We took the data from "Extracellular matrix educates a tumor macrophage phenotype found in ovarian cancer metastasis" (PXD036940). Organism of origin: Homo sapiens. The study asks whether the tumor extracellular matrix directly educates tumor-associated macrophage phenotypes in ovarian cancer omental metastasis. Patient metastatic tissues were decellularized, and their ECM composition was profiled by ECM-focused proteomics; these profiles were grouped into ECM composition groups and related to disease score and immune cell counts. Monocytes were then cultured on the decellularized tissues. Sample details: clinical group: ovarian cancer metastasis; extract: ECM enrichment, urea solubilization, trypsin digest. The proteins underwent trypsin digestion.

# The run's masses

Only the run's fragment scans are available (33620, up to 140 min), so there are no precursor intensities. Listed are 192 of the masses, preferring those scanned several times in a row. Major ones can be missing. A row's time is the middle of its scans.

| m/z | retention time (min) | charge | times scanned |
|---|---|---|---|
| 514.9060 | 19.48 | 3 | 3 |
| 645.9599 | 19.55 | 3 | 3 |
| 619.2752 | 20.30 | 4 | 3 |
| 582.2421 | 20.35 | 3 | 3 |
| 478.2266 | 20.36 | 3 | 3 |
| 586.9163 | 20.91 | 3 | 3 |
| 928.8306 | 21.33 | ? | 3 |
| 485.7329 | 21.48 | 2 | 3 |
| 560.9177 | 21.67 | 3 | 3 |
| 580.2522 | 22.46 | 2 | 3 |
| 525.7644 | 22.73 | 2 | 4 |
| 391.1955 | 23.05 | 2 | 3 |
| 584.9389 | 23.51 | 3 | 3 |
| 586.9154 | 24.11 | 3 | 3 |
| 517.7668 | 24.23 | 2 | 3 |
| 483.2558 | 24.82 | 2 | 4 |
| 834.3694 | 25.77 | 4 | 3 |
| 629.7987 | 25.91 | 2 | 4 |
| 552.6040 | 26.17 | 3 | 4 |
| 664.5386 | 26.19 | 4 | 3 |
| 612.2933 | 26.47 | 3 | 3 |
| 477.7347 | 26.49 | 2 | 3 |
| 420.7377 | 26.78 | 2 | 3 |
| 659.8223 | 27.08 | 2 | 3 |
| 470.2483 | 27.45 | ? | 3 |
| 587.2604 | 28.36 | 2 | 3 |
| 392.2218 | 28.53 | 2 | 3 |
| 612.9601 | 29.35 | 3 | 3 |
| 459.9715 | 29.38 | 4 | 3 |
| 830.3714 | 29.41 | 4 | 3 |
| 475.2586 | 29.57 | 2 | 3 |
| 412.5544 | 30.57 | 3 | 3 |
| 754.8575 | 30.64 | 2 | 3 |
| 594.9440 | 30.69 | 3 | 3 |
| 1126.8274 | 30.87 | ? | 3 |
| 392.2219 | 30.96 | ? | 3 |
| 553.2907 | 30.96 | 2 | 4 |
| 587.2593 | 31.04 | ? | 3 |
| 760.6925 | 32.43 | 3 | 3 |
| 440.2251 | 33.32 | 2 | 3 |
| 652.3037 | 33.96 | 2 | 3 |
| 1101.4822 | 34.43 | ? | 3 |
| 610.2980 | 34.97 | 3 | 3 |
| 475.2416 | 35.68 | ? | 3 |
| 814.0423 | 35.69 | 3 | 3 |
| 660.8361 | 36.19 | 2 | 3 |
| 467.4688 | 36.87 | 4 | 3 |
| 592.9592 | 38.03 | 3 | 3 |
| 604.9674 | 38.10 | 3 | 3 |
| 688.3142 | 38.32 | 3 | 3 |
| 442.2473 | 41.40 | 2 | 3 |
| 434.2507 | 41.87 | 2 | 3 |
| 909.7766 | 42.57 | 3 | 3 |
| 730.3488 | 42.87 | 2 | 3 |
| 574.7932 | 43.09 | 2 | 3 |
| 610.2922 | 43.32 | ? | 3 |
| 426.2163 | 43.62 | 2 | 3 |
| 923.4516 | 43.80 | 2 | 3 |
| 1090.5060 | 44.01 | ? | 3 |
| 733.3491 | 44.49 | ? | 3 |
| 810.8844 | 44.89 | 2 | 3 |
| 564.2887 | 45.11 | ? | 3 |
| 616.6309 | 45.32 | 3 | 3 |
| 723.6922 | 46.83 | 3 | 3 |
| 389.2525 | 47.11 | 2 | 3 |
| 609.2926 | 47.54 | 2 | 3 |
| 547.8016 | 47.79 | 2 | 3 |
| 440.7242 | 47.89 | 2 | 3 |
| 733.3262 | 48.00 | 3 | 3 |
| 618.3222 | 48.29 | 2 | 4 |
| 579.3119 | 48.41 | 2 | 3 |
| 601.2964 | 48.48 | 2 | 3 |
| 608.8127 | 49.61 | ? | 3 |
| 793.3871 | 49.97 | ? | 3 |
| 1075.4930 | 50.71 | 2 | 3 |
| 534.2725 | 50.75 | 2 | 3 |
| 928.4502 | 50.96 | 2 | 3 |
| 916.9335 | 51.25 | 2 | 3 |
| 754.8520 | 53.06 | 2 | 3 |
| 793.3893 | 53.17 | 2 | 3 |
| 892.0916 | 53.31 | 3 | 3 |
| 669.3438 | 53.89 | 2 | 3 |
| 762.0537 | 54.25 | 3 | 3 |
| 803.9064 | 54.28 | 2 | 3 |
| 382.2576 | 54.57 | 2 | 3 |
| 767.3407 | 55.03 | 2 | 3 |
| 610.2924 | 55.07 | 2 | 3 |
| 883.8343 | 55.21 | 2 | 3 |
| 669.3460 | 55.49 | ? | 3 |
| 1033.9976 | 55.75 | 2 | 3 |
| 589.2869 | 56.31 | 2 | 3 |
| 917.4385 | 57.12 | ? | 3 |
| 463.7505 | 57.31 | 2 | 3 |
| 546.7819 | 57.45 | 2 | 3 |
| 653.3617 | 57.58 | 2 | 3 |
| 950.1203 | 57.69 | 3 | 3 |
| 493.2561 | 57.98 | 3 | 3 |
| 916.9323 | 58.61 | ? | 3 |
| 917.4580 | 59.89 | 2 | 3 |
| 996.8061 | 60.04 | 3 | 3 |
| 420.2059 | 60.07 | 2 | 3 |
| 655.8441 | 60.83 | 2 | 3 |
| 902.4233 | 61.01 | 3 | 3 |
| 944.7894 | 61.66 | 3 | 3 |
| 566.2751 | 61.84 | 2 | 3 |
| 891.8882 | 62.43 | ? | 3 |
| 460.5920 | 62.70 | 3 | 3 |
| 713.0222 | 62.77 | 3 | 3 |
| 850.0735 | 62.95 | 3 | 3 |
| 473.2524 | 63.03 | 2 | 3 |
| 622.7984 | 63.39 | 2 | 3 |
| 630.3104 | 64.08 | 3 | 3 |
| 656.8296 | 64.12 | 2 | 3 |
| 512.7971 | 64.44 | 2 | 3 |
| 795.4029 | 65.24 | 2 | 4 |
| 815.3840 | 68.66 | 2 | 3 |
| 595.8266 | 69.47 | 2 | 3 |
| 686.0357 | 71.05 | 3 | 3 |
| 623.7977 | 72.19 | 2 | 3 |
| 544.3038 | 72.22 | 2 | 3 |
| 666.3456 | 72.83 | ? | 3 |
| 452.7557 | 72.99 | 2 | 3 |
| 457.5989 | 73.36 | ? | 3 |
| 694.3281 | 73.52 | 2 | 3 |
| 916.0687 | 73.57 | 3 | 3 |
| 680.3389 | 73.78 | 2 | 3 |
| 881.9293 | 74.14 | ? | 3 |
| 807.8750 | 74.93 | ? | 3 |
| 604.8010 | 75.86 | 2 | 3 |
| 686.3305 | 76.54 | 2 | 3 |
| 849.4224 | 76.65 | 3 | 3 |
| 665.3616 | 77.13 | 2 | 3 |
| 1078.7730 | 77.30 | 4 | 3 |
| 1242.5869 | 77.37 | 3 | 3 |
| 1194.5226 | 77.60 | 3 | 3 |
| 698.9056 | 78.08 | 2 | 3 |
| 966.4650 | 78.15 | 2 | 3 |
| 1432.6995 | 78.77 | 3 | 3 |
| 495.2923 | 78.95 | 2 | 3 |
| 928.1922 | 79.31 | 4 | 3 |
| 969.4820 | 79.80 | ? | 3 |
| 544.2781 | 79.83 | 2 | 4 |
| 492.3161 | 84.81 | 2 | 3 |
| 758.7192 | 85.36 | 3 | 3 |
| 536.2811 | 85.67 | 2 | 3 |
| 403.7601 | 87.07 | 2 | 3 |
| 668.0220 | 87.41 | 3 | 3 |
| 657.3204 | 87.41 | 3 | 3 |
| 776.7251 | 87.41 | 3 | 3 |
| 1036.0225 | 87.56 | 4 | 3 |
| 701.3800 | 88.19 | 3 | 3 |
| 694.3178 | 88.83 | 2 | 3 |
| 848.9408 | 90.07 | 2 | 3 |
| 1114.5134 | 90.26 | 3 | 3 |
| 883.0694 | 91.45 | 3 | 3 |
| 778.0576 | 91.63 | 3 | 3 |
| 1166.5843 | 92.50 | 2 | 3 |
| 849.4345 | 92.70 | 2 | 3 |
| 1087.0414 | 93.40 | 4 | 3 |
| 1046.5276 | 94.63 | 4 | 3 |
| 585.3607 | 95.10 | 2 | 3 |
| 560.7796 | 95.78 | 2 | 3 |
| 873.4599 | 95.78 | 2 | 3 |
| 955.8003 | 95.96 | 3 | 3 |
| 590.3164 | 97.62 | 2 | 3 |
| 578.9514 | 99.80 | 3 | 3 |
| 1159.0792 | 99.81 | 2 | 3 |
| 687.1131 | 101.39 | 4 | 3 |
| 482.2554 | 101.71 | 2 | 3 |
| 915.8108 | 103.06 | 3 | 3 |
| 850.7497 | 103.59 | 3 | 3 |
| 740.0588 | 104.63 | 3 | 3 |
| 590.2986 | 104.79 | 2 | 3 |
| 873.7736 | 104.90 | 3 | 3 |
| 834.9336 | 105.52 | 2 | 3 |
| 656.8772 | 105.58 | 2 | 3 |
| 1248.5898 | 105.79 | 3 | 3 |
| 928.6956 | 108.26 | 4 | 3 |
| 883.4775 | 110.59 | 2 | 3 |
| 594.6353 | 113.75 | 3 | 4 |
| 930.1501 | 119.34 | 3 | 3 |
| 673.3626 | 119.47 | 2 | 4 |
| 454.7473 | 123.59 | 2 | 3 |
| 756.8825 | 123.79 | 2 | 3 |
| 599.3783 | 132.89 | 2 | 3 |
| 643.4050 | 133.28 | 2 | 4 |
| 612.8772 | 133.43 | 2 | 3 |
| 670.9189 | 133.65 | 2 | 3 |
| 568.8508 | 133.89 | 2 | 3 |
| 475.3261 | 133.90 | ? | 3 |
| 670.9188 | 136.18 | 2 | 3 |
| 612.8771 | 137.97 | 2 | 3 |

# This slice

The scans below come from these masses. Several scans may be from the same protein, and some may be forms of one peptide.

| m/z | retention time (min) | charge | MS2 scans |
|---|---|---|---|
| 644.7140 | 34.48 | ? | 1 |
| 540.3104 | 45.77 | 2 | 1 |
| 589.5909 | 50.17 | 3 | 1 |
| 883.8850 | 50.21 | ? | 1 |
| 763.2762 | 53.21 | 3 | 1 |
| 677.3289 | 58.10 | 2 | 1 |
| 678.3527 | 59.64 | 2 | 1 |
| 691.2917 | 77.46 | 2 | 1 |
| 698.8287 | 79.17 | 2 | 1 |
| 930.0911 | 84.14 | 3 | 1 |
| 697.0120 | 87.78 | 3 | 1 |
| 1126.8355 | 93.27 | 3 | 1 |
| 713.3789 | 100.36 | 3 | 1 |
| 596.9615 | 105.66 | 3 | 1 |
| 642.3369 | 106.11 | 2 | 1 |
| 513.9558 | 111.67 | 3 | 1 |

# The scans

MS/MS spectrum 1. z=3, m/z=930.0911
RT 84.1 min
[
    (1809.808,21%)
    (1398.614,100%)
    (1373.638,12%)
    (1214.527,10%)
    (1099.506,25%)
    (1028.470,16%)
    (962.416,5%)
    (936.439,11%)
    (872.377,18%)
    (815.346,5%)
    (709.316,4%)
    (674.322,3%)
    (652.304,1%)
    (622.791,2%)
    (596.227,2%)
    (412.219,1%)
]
Interpretation: none found

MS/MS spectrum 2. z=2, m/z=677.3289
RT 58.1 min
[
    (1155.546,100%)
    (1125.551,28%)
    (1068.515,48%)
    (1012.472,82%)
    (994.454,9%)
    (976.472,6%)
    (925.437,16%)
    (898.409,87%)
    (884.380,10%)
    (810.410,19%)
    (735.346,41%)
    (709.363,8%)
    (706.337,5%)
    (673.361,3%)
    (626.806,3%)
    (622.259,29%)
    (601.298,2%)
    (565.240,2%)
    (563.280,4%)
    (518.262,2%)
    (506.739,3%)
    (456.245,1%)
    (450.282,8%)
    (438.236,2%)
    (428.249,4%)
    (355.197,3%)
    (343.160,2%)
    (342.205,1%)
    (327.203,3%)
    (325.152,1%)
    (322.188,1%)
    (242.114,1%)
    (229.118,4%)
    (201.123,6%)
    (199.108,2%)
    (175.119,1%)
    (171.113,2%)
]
Interpretation: TPSGLYLGTC(cam)ER
Certainty: 0.99
Explained peaks: 171.113 = a(2); 175.119 = y(1); 199.108 = b(2); 242.114 = int(PSG); 325.152 = b(4)-18; 343.160 = b(4); 355.197 = int(PSGL); 428.249 = a(5); 438.236 = b(5)-18; 456.245 = b(5); 518.262 = int(PSGLY); 565.240 = y(4); 601.298 = b(6)-18; 622.259 = y(5); 626.806 = y(11)^2; 735.346 = y(6); 898.409 = y(7); 1068.515 = y(9); 1155.546 = y(10)

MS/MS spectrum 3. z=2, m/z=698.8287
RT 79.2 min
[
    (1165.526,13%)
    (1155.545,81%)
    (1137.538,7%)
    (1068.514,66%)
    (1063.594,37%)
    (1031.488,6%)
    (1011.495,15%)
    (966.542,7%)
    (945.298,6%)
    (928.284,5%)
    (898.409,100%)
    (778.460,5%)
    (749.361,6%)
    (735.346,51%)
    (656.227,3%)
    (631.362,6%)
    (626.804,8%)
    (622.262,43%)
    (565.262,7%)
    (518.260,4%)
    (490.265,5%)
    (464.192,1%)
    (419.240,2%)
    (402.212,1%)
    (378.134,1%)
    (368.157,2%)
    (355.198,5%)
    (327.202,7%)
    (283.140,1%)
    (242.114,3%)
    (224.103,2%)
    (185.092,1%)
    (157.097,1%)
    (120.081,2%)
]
Against scan 2, the neutral mass is about 43.00 Da heavier. The peaks in common include scan 2's y(5), y(6), y(7), y(9), y(10) and y(11)^2. Moved by the same mass: scan 2's b(2) to 242.114.
Interpretation: (carb)-TPSGLYLGTC(cam)ER
Certainty: 0.85
Explained peaks: 157.097 = int(PS-28); 185.092 = int(PS); 224.103 = b(2)-18; 242.114 = b(2); 355.198 = int(PSGL); 368.157 = b(4)-18; 464.192 = y(3); 518.260 = int(PSGLY); 622.262 = y(5); 626.804 = y(11)^2; 735.346 = y(6); 898.409 = y(7); 1011.495 = y(8); 1068.514 = y(9); 1137.538 = y(10)-18; 1155.545 = y(10)

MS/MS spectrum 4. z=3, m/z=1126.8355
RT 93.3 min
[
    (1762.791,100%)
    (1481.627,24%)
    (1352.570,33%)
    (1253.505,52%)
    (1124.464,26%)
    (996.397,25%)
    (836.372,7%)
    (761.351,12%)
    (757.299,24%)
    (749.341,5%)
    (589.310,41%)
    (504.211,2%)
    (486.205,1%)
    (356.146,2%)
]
Interpretation: SGISMDVAVPEETGQDPALEVEQC(cam)SC(cam)PPGYR
Certainty: 0.90
Explained peaks: 356.146 = int(PEE); 589.310 = y(5); 749.341 = y(6); 761.351 = b(8); 836.372 = y(7); 996.397 = y(8); 1124.464 = y(9); 1253.505 = y(10); 1352.570 = y(11); 1481.627 = y(12); 1762.791 = y(15)

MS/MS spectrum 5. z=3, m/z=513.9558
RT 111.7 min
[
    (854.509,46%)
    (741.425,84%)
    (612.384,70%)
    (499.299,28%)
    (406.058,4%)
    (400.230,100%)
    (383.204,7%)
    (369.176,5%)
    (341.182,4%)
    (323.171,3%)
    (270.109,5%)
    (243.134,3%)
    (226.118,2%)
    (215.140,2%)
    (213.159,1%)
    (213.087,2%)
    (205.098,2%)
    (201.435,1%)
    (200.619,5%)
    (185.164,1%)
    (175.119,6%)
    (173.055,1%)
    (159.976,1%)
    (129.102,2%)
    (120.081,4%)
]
Interpretation: FGIPDGVLELVPQR
Certainty: 0.99
Explained peaks: 120.081 = imm(F); 173.055 = int(DG); 175.119 = y(1); 185.164 = int(VL-28); 200.619 = y(3)^2; 205.098 = b(2); 213.087 = int(PD); 213.159 = int(VL); 215.140 = int(LE-28); 226.118 = int(PQ); 243.134 = int(LE); 270.109 = int(PDG); 369.176 = int(PDGV); 383.204 = y(3)-17; 400.230 = y(3); 499.299 = y(4); 612.384 = y(5); 741.425 = y(6); 854.509 = y(7)

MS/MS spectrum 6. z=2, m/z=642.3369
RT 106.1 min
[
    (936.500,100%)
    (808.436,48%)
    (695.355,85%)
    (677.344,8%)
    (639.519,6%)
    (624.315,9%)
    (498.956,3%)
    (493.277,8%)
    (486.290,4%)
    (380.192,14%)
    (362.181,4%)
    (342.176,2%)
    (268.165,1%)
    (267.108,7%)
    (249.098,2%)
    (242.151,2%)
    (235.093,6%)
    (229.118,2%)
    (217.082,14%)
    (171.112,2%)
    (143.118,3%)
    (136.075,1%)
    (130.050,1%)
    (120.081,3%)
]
Interpretation: EHLLMALAGIDT
Certainty: 0.99
Explained peaks: 143.118 = int(GI-28); 171.112 = int(GI); 217.082 = y(2)-18; 229.118 = int(ID); 235.093 = y(2); 242.151 = int(LAG); 249.098 = b(2)-18; 267.108 = b(2); 362.181 = b(3)-18; 380.192 = b(3); 493.277 = b(4); 624.315 = b(5); 677.344 = b(6)-18; 695.355 = b(6); 808.436 = b(7); 936.500 = b(9)

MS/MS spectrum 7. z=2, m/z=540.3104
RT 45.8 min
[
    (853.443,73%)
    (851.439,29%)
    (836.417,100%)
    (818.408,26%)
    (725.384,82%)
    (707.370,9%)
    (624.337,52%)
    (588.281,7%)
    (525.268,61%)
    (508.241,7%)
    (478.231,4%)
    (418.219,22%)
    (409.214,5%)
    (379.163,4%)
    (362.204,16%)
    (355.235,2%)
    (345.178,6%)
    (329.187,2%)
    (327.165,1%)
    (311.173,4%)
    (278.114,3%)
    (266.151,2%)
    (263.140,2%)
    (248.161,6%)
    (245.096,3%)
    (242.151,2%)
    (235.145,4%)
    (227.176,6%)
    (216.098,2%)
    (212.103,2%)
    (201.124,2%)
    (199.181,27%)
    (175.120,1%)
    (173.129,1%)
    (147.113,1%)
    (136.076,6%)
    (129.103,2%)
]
Interpretation: LIQTVYNTK
Certainty: 0.99
Explained peaks: 129.103 = y(1)-18; 136.076 = imm(Y); 147.113 = y(1); 173.129 = int(TV-28); 199.181 = a(2); 201.124 = int(TV); 216.098 = int(NT); 227.176 = b(2); 242.151 = int(IQ); 248.161 = y(2); 263.140 = y(4)^2; 278.114 = int(YN); 345.178 = y(3)-17; 355.235 = b(3); 362.204 = y(3); 379.163 = int(YNT); 418.219 = y(7)-18^2; 478.231 = int(TVYN); 508.241 = y(4)-17; 525.268 = y(4); 624.337 = y(5); 707.370 = y(6)-18; 725.384 = y(6); 836.417 = y(7)-17; 853.443 = y(7)

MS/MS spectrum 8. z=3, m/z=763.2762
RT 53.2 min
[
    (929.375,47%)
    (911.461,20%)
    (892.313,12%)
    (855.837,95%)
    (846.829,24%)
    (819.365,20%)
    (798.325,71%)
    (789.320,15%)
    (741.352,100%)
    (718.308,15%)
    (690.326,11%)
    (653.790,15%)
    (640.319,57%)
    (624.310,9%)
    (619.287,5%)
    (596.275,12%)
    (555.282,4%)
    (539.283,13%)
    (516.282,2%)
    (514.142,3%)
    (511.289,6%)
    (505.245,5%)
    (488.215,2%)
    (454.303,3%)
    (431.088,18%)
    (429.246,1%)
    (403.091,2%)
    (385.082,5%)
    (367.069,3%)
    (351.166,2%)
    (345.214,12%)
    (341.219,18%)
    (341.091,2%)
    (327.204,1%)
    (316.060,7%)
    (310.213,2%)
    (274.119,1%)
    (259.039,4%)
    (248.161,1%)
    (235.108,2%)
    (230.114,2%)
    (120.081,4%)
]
Interpretation: C(pyrocam)DGDFDC(cam)EDRTDEANC(cam)PTK
Certainty: 0.75
Explained peaks: 120.081 = imm(F); 248.161 = y(2); 259.039 = b(2); 316.060 = b(3); 327.204 = y(3)-18; 345.214 = y(3); 403.091 = a(4); 431.088 = b(4); 488.215 = y(4)-17; 505.245 = y(4); 596.275 = y(10)^2; 619.287 = y(5); 653.790 = y(11)^2; 690.326 = y(6); 718.308 = y(12)^2; 789.320 = y(13)-18^2; 798.325 = y(13)^2; 819.365 = y(7); 846.829 = y(14)-18^2; 855.837 = y(14)^2; 929.375 = y(15)^2

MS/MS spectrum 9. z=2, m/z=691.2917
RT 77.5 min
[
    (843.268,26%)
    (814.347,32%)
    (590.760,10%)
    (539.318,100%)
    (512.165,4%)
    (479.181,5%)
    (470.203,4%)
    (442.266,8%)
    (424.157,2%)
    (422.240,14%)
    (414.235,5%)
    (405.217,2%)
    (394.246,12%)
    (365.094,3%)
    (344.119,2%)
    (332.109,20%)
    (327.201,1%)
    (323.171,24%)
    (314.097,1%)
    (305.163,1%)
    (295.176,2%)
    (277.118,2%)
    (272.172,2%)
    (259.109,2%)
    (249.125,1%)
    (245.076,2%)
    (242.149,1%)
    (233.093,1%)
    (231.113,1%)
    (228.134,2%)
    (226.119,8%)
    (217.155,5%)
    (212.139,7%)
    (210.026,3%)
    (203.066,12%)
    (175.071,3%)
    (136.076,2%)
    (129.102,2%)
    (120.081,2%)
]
Interpretation: SDEFGC(cam)M(ox)PPQVV
Certainty: 0.99
Explained peaks: 120.081 = imm(F); 175.071 = a(2); 203.066 = b(2); 217.155 = y(2); 226.119 = int(PQ); 228.134 = int(QV); 245.076 = int(DE); 249.125 = int(EF-28); 259.109 = int(EF-18); 277.118 = int(EF); 314.097 = b(3)-18; 323.171 = int(PPQ); 327.201 = y(3)-18; 332.109 = b(3); 365.094 = int(GC(cam)M(ox)); 422.240 = int(PPQV); 442.266 = y(4); 479.181 = b(4); 512.165 = int(FGC(cam)M(ox)); 539.318 = y(5); 843.268 = b(7)

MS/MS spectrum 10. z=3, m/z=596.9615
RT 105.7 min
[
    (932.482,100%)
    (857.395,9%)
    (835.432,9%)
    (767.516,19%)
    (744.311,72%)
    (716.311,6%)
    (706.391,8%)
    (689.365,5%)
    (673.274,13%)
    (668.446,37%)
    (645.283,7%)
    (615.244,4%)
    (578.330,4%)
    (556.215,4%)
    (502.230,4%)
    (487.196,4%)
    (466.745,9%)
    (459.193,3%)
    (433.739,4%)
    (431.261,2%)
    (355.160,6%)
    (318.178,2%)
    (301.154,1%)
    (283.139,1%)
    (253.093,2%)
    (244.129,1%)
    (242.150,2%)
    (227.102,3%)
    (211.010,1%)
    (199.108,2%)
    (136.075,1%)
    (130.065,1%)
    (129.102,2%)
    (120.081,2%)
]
Interpretation: HDSFWALPEQFLGNK
Certainty: 0.99
Explained peaks: 120.081 = imm(F); 129.102 = y(1)-18; 199.108 = int(PE-28); 227.102 = int(PE); 244.129 = y(2)-17; 253.093 = b(2); 301.154 = y(3)-17; 318.178 = y(3); 355.160 = int(PEQ); 431.261 = y(4); 466.745 = y(8)^2; 487.196 = b(4); 502.230 = int(PEQF); 578.330 = y(5); 645.283 = a(5); 673.274 = b(5); 689.365 = y(6)-17; 706.391 = y(6); 716.311 = a(6); 744.311 = b(6); 835.432 = y(7); 857.395 = b(7); 932.482 = y(8)

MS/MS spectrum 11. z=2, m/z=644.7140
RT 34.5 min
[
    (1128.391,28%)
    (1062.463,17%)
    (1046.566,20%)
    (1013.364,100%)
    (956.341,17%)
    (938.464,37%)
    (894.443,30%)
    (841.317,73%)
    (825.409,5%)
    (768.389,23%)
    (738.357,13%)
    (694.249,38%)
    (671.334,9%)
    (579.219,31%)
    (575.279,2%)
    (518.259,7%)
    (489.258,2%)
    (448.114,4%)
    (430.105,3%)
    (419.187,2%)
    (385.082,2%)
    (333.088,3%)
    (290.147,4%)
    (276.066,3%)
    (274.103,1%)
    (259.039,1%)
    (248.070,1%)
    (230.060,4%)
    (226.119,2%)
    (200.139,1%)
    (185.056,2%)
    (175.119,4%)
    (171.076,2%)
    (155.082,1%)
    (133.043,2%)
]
Interpretation: C(cam)DGDFDC(cam)EDR
Certainty: 0.99
Explained peaks: 133.043 = a(1); 175.119 = y(1); 248.070 = a(2); 276.066 = b(2); 290.147 = y(2); 333.088 = b(3); 419.187 = y(3); 430.105 = b(4)-18; 448.114 = b(4); 579.219 = y(4); 694.249 = y(5); 841.317 = y(6); 956.341 = y(7); 1013.364 = y(8); 1128.391 = y(9)

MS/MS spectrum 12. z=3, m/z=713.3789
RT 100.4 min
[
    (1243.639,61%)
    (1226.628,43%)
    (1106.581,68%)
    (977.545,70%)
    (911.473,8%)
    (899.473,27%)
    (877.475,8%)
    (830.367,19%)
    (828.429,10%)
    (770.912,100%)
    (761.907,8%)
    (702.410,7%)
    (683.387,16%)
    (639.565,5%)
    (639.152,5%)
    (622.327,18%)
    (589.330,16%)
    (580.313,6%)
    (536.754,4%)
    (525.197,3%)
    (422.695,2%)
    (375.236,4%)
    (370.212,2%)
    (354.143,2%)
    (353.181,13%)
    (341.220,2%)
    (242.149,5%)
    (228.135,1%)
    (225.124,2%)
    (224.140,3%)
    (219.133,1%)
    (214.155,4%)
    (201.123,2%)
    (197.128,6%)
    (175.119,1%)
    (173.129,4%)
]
Interpretation: QLQIDPSLHEFQLVDLSR
Certainty: 0.99
Explained peaks: 173.129 = int(SL-28); 175.119 = y(1); 201.123 = int(SL); 214.155 = a(2); 224.140 = b(2)-18; 225.124 = b(2)-17; 242.149 = b(2); 341.220 = int(QLV); 353.181 = b(3)-17; 370.212 = b(3); 375.236 = y(3); 580.313 = b(5)-18; 589.330 = y(5); 622.327 = y(10)^2; 702.410 = y(6); 761.907 = y(13)-18^2; 770.912 = y(13)^2; 828.429 = y(14)^2; 877.475 = b(8)-18; 977.545 = y(8); 1106.581 = y(9); 1226.628 = y(10)-17; 1243.639 = y(10)

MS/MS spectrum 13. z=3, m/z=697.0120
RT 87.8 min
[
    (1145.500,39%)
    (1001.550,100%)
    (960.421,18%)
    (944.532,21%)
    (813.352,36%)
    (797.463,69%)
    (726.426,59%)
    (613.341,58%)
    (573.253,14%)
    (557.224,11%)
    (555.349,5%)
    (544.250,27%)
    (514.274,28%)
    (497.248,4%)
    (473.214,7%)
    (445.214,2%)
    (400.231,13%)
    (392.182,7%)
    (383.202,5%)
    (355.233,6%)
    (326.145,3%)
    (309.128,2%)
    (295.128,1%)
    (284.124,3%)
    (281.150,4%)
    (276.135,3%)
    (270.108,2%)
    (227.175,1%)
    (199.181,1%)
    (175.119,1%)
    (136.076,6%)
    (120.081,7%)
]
Interpretation: STHFAPGDFQGFALVNPQR
Certainty: 0.99
Explained peaks: 120.081 = imm(F); 175.119 = y(1); 270.108 = int(PGD); 276.135 = int(FQ); 326.145 = b(3); 383.202 = y(3)-17; 400.231 = y(3); 473.214 = b(4); 497.248 = y(4)-17; 514.274 = y(4); 544.250 = b(5); 573.253 = b(11)^2; 613.341 = y(5); 726.426 = y(6); 797.463 = y(7); 813.352 = b(8); 944.532 = y(8); 960.421 = b(9); 1001.550 = y(9); 1145.500 = b(11)

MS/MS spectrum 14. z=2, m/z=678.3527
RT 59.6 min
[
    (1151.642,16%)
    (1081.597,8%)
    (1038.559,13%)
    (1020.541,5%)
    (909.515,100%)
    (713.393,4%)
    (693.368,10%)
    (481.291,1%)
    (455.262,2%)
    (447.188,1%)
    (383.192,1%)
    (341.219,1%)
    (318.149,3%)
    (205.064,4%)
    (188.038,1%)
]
Interpretation: GM(ox)LEPVQRPDVV
Certainty: 0.90
Explained peaks: 205.064 = b(2); 318.149 = b(3); 383.192 = b(4)-64; 447.188 = b(4); 455.262 = y(8)^2; 481.291 = int(PVQR); 693.368 = int(PVQRPD); 713.393 = y(6); 909.515 = y(8); 1020.541 = y(9)-18; 1038.559 = y(9); 1151.642 = y(10)

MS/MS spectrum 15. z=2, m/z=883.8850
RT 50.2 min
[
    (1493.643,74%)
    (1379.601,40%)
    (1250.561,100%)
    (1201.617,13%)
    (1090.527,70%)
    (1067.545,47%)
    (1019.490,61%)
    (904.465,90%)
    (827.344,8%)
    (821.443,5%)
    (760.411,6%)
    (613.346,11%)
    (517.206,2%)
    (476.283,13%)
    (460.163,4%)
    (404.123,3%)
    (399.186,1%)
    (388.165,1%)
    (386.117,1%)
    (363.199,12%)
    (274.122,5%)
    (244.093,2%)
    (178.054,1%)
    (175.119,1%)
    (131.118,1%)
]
Interpretation: LC(cam)NEC(cam)ADGSFHLSTR
Certainty: 0.99
Explained peaks: 175.119 = y(1); 244.093 = int(NE); 274.122 = b(2); 363.199 = y(3); 388.165 = b(3); 404.123 = int(C(cam)NE); 476.283 = y(4); 517.206 = b(4); 613.346 = y(5); 760.411 = y(6); 827.344 = y(14)^2; 904.465 = y(8); 1019.490 = y(9); 1090.527 = y(10); 1250.561 = y(11); 1379.601 = y(12); 1493.643 = y(13)

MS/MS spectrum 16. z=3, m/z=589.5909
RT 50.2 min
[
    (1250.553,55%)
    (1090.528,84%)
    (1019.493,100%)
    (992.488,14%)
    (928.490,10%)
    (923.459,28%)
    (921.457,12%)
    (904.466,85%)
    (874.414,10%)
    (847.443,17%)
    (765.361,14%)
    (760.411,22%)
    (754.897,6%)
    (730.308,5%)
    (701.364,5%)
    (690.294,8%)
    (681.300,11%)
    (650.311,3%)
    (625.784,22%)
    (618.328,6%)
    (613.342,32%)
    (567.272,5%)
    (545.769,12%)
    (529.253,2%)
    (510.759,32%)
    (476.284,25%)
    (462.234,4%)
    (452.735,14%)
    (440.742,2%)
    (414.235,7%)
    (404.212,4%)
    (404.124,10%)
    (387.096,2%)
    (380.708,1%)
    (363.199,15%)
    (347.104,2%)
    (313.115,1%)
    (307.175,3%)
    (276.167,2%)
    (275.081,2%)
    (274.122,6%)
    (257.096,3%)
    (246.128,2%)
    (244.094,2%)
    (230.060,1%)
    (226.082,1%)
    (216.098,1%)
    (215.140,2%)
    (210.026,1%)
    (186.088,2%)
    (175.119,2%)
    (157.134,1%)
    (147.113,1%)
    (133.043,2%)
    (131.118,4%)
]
Same neutral mass as scan 15, in a different charge state and at about the same time. Shared peaks include scan 15's y(3), y(4), y(5), y(6), y(8), y(9), y(10) and y(11).
Interpretation: LC(cam)NEC(cam)ADGSFHLSTR
Certainty: 0.99
Explained peaks: 133.043 = imm(C(cam)); 175.119 = y(1); 216.098 = int(NE-28); 226.082 = int(NE-18); 244.094 = int(NE); 246.128 = a(2); 274.122 = b(2); 275.081 = int(C(cam)N); 276.167 = y(2); 307.175 = y(5)^2; 347.104 = int(C(cam)AD); 363.199 = y(3); 380.708 = y(6)^2; 404.124 = int(C(cam)NE); 452.735 = y(8)^2; 476.284 = y(4); 545.769 = y(10)^2; 613.342 = y(5); 625.784 = y(11)^2; 681.300 = y(12)-18^2; 760.411 = y(6); 847.443 = y(7); 904.466 = y(8); 1019.493 = y(9); 1090.528 = y(10); 1250.553 = y(11)

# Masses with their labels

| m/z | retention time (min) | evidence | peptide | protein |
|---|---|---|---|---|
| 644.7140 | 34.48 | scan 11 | C(cam)DGDFDC(cam)EDR | HSPG2 |
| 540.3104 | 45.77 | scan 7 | LIQTVYNTK | HSPG2 |
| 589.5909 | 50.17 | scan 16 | LC(cam)NEC(cam)ADGSFHLSTR | HSPG2 |
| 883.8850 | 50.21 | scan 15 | LC(cam)NEC(cam)ADGSFHLSTR | HSPG2 |
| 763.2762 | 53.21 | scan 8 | C(pyrocam)DGDFDC(cam)EDRTDEANC(cam)PTK (uncertain) | HSPG2, if the peptide is right |
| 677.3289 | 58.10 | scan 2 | TPSGLYLGTC(cam)ER | HSPG2 |
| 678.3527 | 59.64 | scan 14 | GM(ox)LEPVQRPDVV | HSPG2 |
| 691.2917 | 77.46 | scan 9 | SDEFGC(cam)M(ox)PPQVV | HSPG2 |
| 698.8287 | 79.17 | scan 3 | (carb)-TPSGLYLGTC(cam)ER | HSPG2 |
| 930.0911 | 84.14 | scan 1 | unknown | - |
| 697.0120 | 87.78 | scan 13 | STHFAPGDFQGFALVNPQR | HSPG2 |
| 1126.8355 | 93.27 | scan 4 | SGISMDVAVPEETGQDPALEVEQC(cam)SC(cam)PPGYR | HSPG2 |
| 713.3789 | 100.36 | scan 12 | QLQIDPSLHEFQLVDLSR | HSPG2 |
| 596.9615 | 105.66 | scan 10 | HDSFWALPEQFLGNK | HSPG2 |
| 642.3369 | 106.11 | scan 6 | EHLLMALAGIDT | HSPG2 |
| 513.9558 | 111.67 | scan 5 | FGIPDGVLELVPQR | HSPG2 |

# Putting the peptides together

- Scans 2, 3, 4, 5, 6, 7, 9, 10, 11, 12, 13, 14, 15 and 16: 12 peptides of Basement membrane-specific heparan sulfate proteoglycan core protein (HSPG2, P98160). These scans cover residues 344-353, 398-409, 489-502, 570-587, 592-606, 625-636, 693-701, 902-916, 1075-1086, 1103-1133, 1147-1158 and 1345-1363 of its 4391 residues. Scan 8 may belong here too.